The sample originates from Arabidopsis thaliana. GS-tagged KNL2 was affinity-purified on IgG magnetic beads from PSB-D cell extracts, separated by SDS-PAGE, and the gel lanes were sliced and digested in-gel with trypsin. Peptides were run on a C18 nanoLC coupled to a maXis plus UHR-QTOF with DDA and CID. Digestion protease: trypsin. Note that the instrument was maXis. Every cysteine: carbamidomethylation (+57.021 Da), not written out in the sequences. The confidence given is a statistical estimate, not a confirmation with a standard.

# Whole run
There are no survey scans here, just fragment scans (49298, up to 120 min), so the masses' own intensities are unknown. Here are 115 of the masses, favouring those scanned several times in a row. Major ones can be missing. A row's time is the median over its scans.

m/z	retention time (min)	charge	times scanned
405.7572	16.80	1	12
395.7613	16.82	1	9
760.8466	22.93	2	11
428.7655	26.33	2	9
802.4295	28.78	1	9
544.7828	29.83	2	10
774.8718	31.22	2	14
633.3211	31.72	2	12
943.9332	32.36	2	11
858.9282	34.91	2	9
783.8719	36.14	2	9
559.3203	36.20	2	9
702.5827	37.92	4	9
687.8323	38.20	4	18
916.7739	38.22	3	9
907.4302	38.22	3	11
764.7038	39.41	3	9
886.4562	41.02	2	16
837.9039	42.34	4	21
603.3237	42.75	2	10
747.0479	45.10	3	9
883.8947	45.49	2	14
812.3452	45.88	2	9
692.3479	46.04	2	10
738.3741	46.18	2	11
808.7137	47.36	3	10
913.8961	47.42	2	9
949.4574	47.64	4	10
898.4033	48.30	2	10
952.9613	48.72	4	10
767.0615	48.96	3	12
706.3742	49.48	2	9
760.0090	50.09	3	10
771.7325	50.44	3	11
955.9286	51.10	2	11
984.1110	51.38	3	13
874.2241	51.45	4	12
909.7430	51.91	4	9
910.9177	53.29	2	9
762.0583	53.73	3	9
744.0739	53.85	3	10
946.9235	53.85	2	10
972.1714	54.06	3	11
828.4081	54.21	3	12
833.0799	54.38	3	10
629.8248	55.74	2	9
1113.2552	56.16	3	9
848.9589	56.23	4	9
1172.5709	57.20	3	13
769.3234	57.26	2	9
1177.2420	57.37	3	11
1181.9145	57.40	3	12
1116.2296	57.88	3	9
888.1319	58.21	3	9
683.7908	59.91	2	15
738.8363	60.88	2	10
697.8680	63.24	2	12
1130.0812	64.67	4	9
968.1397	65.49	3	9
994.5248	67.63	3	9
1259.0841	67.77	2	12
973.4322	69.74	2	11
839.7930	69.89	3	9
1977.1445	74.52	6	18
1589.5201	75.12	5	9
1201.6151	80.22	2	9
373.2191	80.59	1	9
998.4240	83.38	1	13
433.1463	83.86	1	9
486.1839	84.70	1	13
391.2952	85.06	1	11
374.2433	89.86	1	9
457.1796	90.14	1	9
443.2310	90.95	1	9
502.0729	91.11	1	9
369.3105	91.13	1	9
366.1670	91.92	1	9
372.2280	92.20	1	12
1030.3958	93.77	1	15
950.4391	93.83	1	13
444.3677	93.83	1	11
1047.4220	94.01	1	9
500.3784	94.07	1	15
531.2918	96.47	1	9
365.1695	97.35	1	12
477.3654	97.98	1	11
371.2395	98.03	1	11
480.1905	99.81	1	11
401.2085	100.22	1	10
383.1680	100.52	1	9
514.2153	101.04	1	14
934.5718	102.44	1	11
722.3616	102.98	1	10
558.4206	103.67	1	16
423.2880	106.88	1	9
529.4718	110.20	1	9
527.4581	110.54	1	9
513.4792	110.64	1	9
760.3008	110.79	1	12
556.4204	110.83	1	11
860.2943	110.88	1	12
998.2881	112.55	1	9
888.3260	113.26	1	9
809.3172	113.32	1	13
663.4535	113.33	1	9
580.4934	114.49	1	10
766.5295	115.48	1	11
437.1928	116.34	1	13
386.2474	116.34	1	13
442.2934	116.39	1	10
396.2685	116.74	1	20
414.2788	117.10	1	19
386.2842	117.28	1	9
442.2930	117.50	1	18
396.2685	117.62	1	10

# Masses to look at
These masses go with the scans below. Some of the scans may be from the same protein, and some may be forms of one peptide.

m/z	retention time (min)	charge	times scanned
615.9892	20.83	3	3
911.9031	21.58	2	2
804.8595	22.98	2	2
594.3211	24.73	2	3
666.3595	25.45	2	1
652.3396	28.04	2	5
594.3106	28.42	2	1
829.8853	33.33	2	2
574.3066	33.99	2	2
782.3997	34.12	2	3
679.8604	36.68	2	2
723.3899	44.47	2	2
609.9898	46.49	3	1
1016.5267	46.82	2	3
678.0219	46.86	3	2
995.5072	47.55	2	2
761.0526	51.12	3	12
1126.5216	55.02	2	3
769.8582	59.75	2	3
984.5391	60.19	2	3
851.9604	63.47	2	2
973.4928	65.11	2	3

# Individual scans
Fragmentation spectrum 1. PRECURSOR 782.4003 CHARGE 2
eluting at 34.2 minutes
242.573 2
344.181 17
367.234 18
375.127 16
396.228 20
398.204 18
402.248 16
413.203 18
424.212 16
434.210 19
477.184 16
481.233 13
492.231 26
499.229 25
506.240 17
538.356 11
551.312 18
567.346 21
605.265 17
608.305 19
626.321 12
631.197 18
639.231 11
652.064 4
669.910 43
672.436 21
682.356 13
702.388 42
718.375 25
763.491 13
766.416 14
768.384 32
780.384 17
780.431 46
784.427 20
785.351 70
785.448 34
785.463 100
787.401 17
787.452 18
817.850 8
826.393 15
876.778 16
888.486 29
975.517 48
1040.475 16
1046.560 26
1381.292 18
Marked peaks: y3 +LNR at 402.248, y6 +TQA at 702.388, y8 +SV at 888.486, y9 +S at 975.517, y10 +A at 1046.560, b3 +ETI at 344.181, y7-NH3 at 784.427, b4-H2O at 413.203
Proposed sequence: ETISSASSVTQALNR, 90%

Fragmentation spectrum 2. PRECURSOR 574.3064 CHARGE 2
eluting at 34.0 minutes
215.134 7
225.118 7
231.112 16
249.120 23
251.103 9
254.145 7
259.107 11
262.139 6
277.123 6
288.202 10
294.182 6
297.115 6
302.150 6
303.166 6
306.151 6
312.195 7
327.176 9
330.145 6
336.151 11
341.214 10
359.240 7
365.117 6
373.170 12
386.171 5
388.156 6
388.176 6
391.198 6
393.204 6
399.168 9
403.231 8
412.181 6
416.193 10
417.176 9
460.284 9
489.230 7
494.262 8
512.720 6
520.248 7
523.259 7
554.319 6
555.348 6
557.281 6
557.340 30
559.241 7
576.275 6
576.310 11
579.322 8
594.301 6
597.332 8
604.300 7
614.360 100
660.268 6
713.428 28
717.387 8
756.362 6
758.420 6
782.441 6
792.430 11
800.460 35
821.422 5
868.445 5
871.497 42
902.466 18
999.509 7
Marked peaks: y3 +LAR at 359.240, y4 +T at 460.284, y5 +P at 557.340, y6 +G at 614.360, y7 +V at 713.428, y8 +S at 800.460, y9 +A at 871.497, b9 at 902.466, y6-NH3 at 597.332, y8-H2O at 782.441, b2-H2O at 259.107, b3-H2O at 330.145, b4-H2O at 417.176, a2 at 249.120
Proposed sequence: EFASVGPTLAR, 99%

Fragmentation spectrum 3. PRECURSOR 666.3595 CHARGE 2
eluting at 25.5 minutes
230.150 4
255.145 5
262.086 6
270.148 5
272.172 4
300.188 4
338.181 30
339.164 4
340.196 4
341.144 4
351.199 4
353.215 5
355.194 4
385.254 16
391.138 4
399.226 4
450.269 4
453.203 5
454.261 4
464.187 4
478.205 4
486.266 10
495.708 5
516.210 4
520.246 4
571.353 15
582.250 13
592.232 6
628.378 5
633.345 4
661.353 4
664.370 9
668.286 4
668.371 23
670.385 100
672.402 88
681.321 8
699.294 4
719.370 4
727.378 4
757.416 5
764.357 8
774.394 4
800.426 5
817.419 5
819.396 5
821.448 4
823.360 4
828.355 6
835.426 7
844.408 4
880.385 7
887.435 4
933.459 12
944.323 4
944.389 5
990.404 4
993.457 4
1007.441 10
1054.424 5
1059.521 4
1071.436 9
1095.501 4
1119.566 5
Marked peaks: y6 at 661.353, y9 +ASN at 933.459, y11 +SV at 1119.566, b3 +IVS at 300.188, y8-H2O at 844.408
Proposed sequence: IVSVASNASQDIK, 90%
Looks chimeric with: NM[Oxidation]QDM[Oxidation]VEDYR, charge 2, m/z 666.76; its peaks: b2 at 262.086, y2 at 338.181, y4 at 582.250, y5 at 681.321, y6 at 828.355, y8 at 1071.436

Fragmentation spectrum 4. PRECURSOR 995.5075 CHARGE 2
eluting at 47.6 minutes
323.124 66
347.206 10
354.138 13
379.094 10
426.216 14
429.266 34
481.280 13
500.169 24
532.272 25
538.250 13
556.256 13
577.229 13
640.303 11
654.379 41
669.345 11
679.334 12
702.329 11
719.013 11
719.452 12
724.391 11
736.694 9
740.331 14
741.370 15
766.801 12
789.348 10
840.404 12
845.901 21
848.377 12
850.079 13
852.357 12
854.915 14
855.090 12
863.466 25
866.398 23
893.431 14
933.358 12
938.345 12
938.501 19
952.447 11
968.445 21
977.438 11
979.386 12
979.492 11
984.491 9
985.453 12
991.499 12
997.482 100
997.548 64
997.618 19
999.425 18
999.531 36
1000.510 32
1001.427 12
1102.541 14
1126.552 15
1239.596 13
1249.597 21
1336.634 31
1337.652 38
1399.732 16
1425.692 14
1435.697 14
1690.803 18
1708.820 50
Marked peaks: y5 at 532.272, y6 +F at 679.334, y8 +LA at 863.466, y11 +EEQ at 1249.597, y12 +S at 1336.634, y13 +V at 1435.697, b6 at 654.379, y10-H2O at 1102.541, b7-NH3 at 724.391
Proposed sequence: LLEAQVSEEQLAFADAQK, 90%

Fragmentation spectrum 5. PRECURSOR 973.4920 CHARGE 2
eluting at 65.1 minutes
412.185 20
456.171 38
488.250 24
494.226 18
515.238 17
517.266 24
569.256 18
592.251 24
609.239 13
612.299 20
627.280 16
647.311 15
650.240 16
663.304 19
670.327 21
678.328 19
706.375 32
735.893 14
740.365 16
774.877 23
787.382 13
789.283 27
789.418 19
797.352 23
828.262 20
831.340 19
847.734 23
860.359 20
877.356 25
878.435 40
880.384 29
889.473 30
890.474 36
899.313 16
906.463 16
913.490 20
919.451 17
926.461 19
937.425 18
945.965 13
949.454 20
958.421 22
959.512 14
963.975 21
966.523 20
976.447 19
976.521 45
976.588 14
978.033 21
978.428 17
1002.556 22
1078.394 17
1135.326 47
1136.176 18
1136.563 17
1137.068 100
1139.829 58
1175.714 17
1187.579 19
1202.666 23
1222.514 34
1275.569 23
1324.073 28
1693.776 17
Marked peaks: y5 at 517.266, y9 at 889.473, y10 +I at 1002.556, y12 +SL at 1202.666, b8 at 831.340
Proposed sequence: AENSDLNSLITTAVAAAER, 90%

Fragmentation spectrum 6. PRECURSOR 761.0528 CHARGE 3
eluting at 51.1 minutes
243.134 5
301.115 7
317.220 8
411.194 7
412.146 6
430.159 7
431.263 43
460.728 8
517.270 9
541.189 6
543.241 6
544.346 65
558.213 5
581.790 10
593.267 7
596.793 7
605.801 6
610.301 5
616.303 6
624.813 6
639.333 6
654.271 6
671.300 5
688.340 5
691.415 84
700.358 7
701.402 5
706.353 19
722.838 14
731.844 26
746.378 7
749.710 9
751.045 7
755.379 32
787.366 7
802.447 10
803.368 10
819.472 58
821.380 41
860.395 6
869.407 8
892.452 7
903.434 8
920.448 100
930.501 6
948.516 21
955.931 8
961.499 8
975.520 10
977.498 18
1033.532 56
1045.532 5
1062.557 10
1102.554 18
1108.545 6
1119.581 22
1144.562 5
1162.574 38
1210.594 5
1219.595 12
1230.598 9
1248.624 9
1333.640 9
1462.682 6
Marked peaks: no assignments
Proposed sequence: not identified

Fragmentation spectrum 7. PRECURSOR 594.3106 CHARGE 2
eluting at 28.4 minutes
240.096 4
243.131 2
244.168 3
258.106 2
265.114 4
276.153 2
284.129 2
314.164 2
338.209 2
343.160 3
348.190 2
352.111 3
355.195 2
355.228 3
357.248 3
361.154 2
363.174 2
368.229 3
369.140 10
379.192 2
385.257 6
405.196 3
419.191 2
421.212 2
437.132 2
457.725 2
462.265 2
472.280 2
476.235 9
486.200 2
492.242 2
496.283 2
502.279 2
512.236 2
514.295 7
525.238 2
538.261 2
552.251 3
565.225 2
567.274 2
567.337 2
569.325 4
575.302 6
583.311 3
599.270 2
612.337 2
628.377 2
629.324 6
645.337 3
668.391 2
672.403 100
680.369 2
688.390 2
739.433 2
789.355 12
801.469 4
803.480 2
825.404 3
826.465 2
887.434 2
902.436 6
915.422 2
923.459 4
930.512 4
Marked peaks: y2 +EK at 276.153, y3 +E at 405.196, y4 +A at 476.235, y5 +V at 575.302, y6 +L at 688.390, y7 +L at 801.469, y8 +E at 930.512, b2 +EQ at 258.106, b2-H2O at 240.096, b3-H2O at 369.140
Proposed sequence: EQELLVAEEK, 99%
Looks chimeric with: EGPLCDEPIR, charge 2, m/z 593.28; its peaks: y3 at 385.257, y4 at 514.295, y5 at 629.324, y6 at 789.355, y7 at 902.436

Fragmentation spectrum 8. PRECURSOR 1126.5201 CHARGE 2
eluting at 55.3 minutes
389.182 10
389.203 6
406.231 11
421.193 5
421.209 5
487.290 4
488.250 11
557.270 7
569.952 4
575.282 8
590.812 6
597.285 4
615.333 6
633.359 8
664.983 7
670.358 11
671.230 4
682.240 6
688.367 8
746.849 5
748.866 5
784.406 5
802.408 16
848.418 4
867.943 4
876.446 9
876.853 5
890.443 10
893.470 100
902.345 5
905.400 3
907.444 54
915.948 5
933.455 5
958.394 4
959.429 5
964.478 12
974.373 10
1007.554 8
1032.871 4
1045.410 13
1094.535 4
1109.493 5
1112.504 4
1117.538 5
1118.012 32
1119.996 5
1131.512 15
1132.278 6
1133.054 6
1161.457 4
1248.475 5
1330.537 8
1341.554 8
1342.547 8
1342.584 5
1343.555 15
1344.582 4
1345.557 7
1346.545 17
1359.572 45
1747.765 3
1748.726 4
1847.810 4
Marked peaks: y4 at 488.250, y5 +S at 575.282, y6 +L at 688.367, y8 +NM at 933.455, y5-H2O at 557.270, y6-H2O at 670.358, y10-NH3 at 1131.512, prec-CH4SO^2 at 1094.535, prec-NH3^2 at 1118.012
Proposed sequence: KEMTM[Oxidation]PQEIQSNMLSSPER, 70%; alternatively KEM[Oxidation]TMPQEIQSNMLSSPER, 20%
Localization is not certain.

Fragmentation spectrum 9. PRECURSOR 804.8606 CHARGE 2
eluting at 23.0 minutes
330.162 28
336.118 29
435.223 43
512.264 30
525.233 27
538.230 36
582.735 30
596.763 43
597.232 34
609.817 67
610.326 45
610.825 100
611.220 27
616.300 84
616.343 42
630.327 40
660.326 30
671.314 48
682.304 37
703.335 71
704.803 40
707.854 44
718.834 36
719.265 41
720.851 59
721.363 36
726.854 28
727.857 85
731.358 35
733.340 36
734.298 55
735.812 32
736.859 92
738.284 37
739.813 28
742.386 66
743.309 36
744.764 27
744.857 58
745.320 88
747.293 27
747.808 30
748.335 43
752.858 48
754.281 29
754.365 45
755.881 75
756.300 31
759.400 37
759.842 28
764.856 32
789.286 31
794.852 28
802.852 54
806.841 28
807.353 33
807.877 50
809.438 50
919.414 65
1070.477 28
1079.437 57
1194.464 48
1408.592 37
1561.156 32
Marked peaks: y6 at 616.300, y7 +S at 703.335, y9 +SE at 919.414, y10 +C at 1079.437, y11 +D at 1194.464, y13 +TL at 1408.592, y13^2 at 704.803, b5-H2O at 512.264
Proposed sequence: VTTLDCSESPSEAGR, 90%

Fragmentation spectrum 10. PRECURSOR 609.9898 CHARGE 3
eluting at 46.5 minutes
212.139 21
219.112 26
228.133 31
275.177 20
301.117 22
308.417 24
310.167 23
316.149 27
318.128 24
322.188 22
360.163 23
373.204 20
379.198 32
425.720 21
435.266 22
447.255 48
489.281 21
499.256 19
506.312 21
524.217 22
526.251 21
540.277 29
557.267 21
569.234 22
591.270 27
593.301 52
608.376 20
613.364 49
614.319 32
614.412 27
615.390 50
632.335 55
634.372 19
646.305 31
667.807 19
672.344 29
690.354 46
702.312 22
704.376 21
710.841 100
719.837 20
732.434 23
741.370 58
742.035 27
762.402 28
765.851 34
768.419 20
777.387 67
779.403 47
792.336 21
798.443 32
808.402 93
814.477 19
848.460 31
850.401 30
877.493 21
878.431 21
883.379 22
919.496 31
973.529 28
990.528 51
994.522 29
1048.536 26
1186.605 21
Marked peaks: y2 +FR at 322.188, y3 +I at 435.266, y4 +A at 506.312, y5 +Q at 634.372, y7 +DV at 848.460, y8 +A at 919.496, y9 +E at 1048.536, y10^2 +H at 593.301, y14^2 at 808.402, y4-NH3 at 489.281, b7-H2O at 762.402
Proposed sequence: VLSETLHEADVQAIFR, 99%

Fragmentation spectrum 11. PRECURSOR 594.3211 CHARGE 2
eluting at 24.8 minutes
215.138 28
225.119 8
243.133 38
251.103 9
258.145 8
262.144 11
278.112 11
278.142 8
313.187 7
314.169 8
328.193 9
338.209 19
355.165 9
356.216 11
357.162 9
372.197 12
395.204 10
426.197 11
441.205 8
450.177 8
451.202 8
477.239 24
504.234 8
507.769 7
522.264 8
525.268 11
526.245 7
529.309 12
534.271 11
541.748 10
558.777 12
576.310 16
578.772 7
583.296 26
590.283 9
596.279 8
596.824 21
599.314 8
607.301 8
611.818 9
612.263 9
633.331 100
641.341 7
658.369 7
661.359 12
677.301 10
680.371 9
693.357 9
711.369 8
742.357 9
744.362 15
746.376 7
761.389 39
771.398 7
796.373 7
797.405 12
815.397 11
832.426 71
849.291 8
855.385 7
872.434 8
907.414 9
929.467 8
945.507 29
Marked peaks: y4 at 477.239, y5 +V at 576.310, y6 +G at 633.331, y7 +Q at 761.389, y8 +A at 832.426, y9 +L at 945.507, b2 +EL at 243.133, b3 +L at 356.216, y3-H2O at 372.197, y7-NH3 at 744.362, y8-NH3 at 815.397, b2-H2O at 225.119, b3-H2O at 338.209, a2 at 215.138, LAQ internal at 313.187
Proposed sequence: ELLAQGVSQSR, 99%

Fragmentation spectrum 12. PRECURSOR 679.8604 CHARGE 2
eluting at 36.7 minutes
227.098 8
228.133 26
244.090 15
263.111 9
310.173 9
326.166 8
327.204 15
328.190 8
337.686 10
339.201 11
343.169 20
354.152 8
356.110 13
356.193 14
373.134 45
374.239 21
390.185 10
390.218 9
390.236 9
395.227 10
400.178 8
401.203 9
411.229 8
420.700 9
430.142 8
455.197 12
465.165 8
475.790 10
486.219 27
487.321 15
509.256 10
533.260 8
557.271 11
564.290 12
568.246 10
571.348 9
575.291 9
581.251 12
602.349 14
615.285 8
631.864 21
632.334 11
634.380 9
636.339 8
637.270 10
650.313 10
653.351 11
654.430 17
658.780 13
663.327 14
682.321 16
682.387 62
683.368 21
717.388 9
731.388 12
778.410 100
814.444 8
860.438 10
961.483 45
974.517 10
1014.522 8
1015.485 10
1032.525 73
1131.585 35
Marked peaks: y3 +NLK at 374.239, y4 +I at 487.321, y5 +D at 602.349, y6 +E at 731.388, y7 +E at 860.438, y8 +T at 961.483, y9 +A at 1032.525, y10 +V at 1131.585, b2 +NL at 228.133, b3 +V at 327.204, y9-NH3 at 1015.485, b3-NH3 at 310.173, VATE internal at 401.203
Proposed sequence: NLVATEEDINLK, 99%

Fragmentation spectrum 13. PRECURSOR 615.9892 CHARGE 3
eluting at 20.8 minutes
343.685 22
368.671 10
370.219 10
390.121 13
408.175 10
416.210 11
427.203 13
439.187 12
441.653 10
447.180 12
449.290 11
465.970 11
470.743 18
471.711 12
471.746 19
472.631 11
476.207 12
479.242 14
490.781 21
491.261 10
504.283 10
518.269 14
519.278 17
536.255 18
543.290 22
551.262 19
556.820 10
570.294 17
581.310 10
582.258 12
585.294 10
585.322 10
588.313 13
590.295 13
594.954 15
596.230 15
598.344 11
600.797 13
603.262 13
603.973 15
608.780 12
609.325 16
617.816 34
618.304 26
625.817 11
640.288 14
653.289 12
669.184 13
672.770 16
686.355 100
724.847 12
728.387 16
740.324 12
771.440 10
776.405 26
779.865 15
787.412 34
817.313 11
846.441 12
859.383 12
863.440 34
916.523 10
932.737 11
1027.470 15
Marked peaks: y4 at 518.269, y6 +PA at 686.355, y6^2 at 343.685, y7 +T at 787.412, b3 +NRV at 370.219, b7 at 776.405, b8 +S at 863.440, b9-H2O^2 at 471.746
Proposed sequence: NRVPPPDSPVTPATQNR, 90%

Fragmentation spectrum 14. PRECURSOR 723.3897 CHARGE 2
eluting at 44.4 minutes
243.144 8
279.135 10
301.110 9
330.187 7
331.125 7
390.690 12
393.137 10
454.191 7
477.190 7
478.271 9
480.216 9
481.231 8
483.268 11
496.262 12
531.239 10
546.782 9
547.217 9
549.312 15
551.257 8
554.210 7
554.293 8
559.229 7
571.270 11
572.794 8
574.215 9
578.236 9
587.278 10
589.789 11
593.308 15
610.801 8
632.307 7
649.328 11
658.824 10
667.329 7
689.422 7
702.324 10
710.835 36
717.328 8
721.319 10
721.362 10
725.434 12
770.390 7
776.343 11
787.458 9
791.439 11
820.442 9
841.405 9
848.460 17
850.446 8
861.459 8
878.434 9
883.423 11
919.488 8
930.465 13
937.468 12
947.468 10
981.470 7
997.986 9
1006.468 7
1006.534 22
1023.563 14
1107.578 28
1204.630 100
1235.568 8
Marked peaks: y5 at 549.312, y7 +EL at 791.439, y8 +G at 848.460, y10 +GT at 1006.534, y11 +T at 1107.578, y11^2 at 554.293, y12 +P at 1204.630
Proposed sequence: IQPTGTGELFGGLR, 90%

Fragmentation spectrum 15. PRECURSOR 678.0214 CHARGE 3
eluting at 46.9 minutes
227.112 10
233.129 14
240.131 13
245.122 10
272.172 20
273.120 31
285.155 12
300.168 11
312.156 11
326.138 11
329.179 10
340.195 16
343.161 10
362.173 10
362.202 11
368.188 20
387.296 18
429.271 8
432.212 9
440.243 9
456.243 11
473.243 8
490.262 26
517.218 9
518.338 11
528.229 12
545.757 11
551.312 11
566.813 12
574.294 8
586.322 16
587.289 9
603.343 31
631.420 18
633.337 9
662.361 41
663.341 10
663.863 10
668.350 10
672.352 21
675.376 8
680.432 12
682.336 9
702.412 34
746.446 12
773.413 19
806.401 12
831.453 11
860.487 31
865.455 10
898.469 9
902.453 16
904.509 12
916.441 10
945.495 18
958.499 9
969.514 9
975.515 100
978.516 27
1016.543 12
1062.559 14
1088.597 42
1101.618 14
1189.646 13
Marked peaks: y3 +SQK at 362.202, y4 +Q at 490.262, y5 +I at 603.343, y6 +V at 702.412, y7 +E at 831.453, y8 +N at 945.495, b6 at 586.322, b3-H2O at 240.131, b5-H2O at 440.243, prec-NH3^3 at 672.352, SLQ internal at 329.179, NEV internal at 343.161, NEVI internal at 456.243
Proposed sequence: VSASLQTLSEANEVIQSQK, 90%

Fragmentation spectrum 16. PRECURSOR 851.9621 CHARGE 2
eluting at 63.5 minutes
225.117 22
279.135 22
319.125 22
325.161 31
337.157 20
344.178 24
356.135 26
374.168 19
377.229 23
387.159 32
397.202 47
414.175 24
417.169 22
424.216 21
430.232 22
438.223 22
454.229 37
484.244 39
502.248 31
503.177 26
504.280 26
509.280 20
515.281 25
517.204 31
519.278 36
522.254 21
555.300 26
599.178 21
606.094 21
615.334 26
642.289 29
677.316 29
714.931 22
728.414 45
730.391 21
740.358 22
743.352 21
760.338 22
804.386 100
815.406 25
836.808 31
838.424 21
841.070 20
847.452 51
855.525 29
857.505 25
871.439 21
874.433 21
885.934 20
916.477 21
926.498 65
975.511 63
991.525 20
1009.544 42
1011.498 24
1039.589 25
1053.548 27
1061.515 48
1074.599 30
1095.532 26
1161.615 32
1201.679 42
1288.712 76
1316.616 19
Marked peaks: y4 at 504.280, y7 +TEL at 847.452, y8 +Q at 975.511, y10 +LL at 1201.679, y11 +S at 1288.712, b5 at 502.248, b6 +L at 615.334, b7 +L at 728.414, b5-H2O at 484.244
Proposed sequence: ETAISLLQTELETVR, 90%

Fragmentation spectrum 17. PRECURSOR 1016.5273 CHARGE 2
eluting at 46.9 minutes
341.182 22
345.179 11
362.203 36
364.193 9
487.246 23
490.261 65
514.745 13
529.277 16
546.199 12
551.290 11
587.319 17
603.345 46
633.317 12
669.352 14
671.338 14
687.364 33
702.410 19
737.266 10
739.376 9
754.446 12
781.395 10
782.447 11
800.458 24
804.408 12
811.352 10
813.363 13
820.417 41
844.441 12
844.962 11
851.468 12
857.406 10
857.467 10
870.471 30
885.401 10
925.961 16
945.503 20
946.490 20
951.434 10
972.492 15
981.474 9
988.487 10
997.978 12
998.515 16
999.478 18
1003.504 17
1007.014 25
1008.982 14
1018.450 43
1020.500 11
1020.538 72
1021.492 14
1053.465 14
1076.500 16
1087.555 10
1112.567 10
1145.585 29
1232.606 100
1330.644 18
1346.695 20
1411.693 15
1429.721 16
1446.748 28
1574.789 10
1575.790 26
The same neutral mass as scan 15, in a different charge state and at about the same time. Recurring here: scan 15's y3, y4, y5, y6 and y8.
Marked peaks: y3 +SQK at 362.203, y4 +Q at 490.261, y5 +I at 603.345, y6 +V at 702.410, y8 +NE at 945.503, y10 +EA at 1145.585, y11 +S at 1232.606, y13 +TL at 1446.748, y14 +Q at 1574.789, y15^2 +L at 844.441, b4 at 345.179, b7 +LQT at 687.364, b8 +L at 800.458, b11 +SEA at 1087.555, b13 +NE at 1330.644, b14 +V at 1429.721, b7-H2O at 669.352, b8-H2O at 782.447, b9-NH3 at 870.471, b10-H2O at 998.515, b14-H2O at 1411.693
Proposed sequence: VSASLQTLSEANEVIQSQK, 99%

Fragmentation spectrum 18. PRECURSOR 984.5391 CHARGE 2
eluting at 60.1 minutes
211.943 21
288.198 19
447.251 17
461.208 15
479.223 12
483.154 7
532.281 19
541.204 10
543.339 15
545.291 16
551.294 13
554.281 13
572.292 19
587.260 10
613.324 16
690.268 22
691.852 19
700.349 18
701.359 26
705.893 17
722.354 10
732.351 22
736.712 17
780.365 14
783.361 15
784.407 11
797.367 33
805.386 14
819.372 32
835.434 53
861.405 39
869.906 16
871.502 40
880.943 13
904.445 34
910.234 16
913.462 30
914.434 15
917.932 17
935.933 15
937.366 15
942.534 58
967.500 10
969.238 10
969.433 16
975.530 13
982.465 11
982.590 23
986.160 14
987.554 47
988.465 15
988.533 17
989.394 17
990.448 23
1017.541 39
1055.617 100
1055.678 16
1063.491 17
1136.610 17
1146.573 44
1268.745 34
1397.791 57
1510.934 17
Marked peaks: y7 at 871.502, y8 +A at 942.534, y9 +L at 1055.617, b5 at 572.292, b6 +Q at 700.349, b8 +NV at 913.462, b5-H2O at 554.281, b7-NH3 at 797.367, prec-H2O^2 at 975.530
Proposed sequence: ESELIQNVLANQEVILR, 90%

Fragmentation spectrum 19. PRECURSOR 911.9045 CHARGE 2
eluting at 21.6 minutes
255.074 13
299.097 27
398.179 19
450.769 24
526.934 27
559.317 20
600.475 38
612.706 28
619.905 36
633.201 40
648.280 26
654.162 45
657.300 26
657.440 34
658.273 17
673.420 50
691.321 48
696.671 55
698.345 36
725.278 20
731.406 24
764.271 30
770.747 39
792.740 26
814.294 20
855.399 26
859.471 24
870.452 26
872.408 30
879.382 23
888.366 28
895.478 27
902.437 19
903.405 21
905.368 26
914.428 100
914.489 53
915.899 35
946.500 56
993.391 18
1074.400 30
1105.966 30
Marked peaks: y5 at 559.317, y7 +TA at 731.406, y8 +Q at 859.471, y9 +S at 946.500, b3-NH3 at 299.097, b10-H2O at 1074.400, prec-NH3^2 at 903.405
Proposed sequence: SNNTDESESQTAGEVVR, 90%

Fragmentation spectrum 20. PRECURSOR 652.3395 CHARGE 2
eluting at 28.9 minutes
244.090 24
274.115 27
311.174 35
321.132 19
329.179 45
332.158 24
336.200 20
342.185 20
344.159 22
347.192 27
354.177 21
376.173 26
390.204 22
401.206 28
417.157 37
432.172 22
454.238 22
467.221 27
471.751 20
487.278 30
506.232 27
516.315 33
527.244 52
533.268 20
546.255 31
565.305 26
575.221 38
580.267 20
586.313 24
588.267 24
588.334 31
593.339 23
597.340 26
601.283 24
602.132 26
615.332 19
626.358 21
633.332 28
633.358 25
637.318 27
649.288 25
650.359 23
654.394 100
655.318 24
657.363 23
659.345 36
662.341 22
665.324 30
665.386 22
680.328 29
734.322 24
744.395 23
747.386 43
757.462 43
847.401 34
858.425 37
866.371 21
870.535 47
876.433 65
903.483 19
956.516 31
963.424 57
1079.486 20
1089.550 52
Marked peaks: y3 +EAK at 347.192, y7 at 747.386, y8 +E at 876.433, y10 +NV at 1089.550, b3 +LTN at 329.179, y8-H2O at 858.425, b3-H2O at 311.174
Proposed sequence: LTNVESEALEAK, 90%

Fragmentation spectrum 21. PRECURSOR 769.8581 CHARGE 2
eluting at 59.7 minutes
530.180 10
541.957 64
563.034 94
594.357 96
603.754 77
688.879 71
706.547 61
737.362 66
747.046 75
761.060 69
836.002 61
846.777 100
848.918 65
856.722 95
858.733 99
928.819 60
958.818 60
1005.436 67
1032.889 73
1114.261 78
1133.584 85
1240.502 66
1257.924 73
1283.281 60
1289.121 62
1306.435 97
Marked peaks: y11 at 1133.584, b10 at 1005.436
Proposed sequence: MGGCVSTPKSCVGAK, 55%

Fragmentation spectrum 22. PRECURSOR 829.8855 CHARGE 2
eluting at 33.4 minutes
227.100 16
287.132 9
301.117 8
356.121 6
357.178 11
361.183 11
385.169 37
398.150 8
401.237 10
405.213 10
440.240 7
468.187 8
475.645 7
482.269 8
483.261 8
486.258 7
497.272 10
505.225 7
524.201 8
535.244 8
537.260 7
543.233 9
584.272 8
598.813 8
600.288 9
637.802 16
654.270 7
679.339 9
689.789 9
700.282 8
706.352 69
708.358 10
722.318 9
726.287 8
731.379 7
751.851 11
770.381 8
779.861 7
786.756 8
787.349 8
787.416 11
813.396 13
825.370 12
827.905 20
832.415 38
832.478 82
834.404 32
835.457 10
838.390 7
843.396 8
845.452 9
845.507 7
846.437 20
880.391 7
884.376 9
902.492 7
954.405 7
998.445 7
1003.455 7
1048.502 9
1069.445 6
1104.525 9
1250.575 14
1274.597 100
Marked peaks: y3 +ADR at 361.183, y6 +PTF at 706.352, y7 +Q at 834.404, y9 +DV at 1048.502, y11 +PE at 1274.597, y11^2 at 637.802, b4 at 385.169, b7 +PED at 726.287, b8 +V at 825.370, a4 at 357.178
Proposed sequence: TGPEPEDVQPTFADR, 90%

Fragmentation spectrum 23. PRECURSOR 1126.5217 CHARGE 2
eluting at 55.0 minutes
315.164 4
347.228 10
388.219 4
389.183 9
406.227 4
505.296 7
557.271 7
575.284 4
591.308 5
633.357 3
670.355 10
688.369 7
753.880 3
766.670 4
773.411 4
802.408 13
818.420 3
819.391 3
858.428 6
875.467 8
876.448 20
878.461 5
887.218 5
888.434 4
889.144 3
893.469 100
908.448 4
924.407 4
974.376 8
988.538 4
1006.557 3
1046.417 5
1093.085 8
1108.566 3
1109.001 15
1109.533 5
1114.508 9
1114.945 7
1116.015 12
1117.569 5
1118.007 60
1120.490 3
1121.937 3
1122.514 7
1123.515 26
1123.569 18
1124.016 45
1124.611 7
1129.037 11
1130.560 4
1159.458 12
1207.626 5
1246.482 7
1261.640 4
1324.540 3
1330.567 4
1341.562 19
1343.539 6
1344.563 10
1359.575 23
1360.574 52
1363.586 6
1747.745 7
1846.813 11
Marked peaks: y5 at 575.284, y6 +L at 688.369, y7 +M at 819.391, y11 at 1261.640, b3 +KEM at 389.183, y5-H2O at 557.271, y6-H2O at 670.355, y16-NH3 at 1846.813, b15-NH3 at 1747.745, prec-NH3^2 at 1118.007
Proposed sequence: KEMTM[Oxidation]PQEIQSNMLSSPER, 70%; alternatively KEM[Oxidation]TMPQEIQSNMLSSPER, 15%
Localization is not certain.

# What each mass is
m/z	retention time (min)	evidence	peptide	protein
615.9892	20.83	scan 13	NRVPPPDSPVTPATQNR	NUP133
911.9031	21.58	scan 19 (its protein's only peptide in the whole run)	SNNTDESESQTAGEVVR	TOP3A (rests on one peptide)
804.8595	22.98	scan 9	VTTLDCSESPSEAGR	CRWN4
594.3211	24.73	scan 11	ELLAQGVSQSR	TIF3C1
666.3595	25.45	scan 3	IVSVASNASQDIK	SMAD/FHA domain-containing protein (F4IG63)
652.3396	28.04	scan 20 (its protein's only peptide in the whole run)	LTNVESEALEAK	hypothetical protein (A0A7G2DPR7) (rests on one peptide)
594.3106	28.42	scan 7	EQELLVAEEK	CRWN4
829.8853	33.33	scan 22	TGPEPEDVQPTFADR	NUP133
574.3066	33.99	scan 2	EFASVGPTLAR	VCR
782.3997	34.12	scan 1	ETISSASSVTQALNR	VCR
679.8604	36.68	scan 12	NLVATEEDINLK	a variant or close relative of CRWN4
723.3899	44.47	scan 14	IQPTGTGELFGGLR	MOR1
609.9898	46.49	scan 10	VLSETLHEADVQAIFR	VPS54
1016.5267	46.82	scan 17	VSASLQTLSEANEVIQSQK	SMAD/FHA domain-containing protein (F4IG63)
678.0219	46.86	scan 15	VSASLQTLSEANEVIQSQK	SMAD/FHA domain-containing protein (F4IG63)
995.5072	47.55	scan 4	LLEAQVSEEQLAFADAQK	SMAD/FHA domain-containing protein (F4IG63)
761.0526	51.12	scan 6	unknown	-
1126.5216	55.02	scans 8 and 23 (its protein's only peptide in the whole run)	KEMTM[Oxidation]PQEIQSNMLSSPER (site uncertain)	Uncharacterized protein (Q9FHD6) (rests on one peptide)
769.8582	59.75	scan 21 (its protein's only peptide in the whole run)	MGGCVSTPKSCVGAK (uncertain)	F14N23.31 (Q9SY85), if the peptide is right (rests on one peptide)
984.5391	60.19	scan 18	ESELIQNVLANQEVILR	CRWN4
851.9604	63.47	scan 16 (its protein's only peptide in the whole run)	ETAISLLQTELETVR	C2 NT-type domain-containing protein (A0A178W758) (rests on one peptide)
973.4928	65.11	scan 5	AENSDLNSLITTAVAAAER	NUP133

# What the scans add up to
- Scans 1 and 2: 2 peptides of Varicose-related protein (VCR, Q9LTT9). These scans cover residues 1023-1033 and 1150-1164 of its 1340 residues.
- Scans 3, 4, 15 and 17: 3 peptides of SMAD/FHA domain-containing protein (At2g45460, F4IG63). These scans cover residues 13-25, 334-352 and 450-467 of its 916 residues.
- Scans 5, 13 and 22: 3 peptides of Nuclear pore complex protein NUP133 (NUP133, F4IGA5). These scans cover residues 21-37, 230-248 and 1060-1074 of its 1285 residues.
- Scans 7, 9, 12 and 18: 4 peptides of Protein CROWDED NUCLEI 4 (CRWN4, Q9FLH0) or of its close relatives.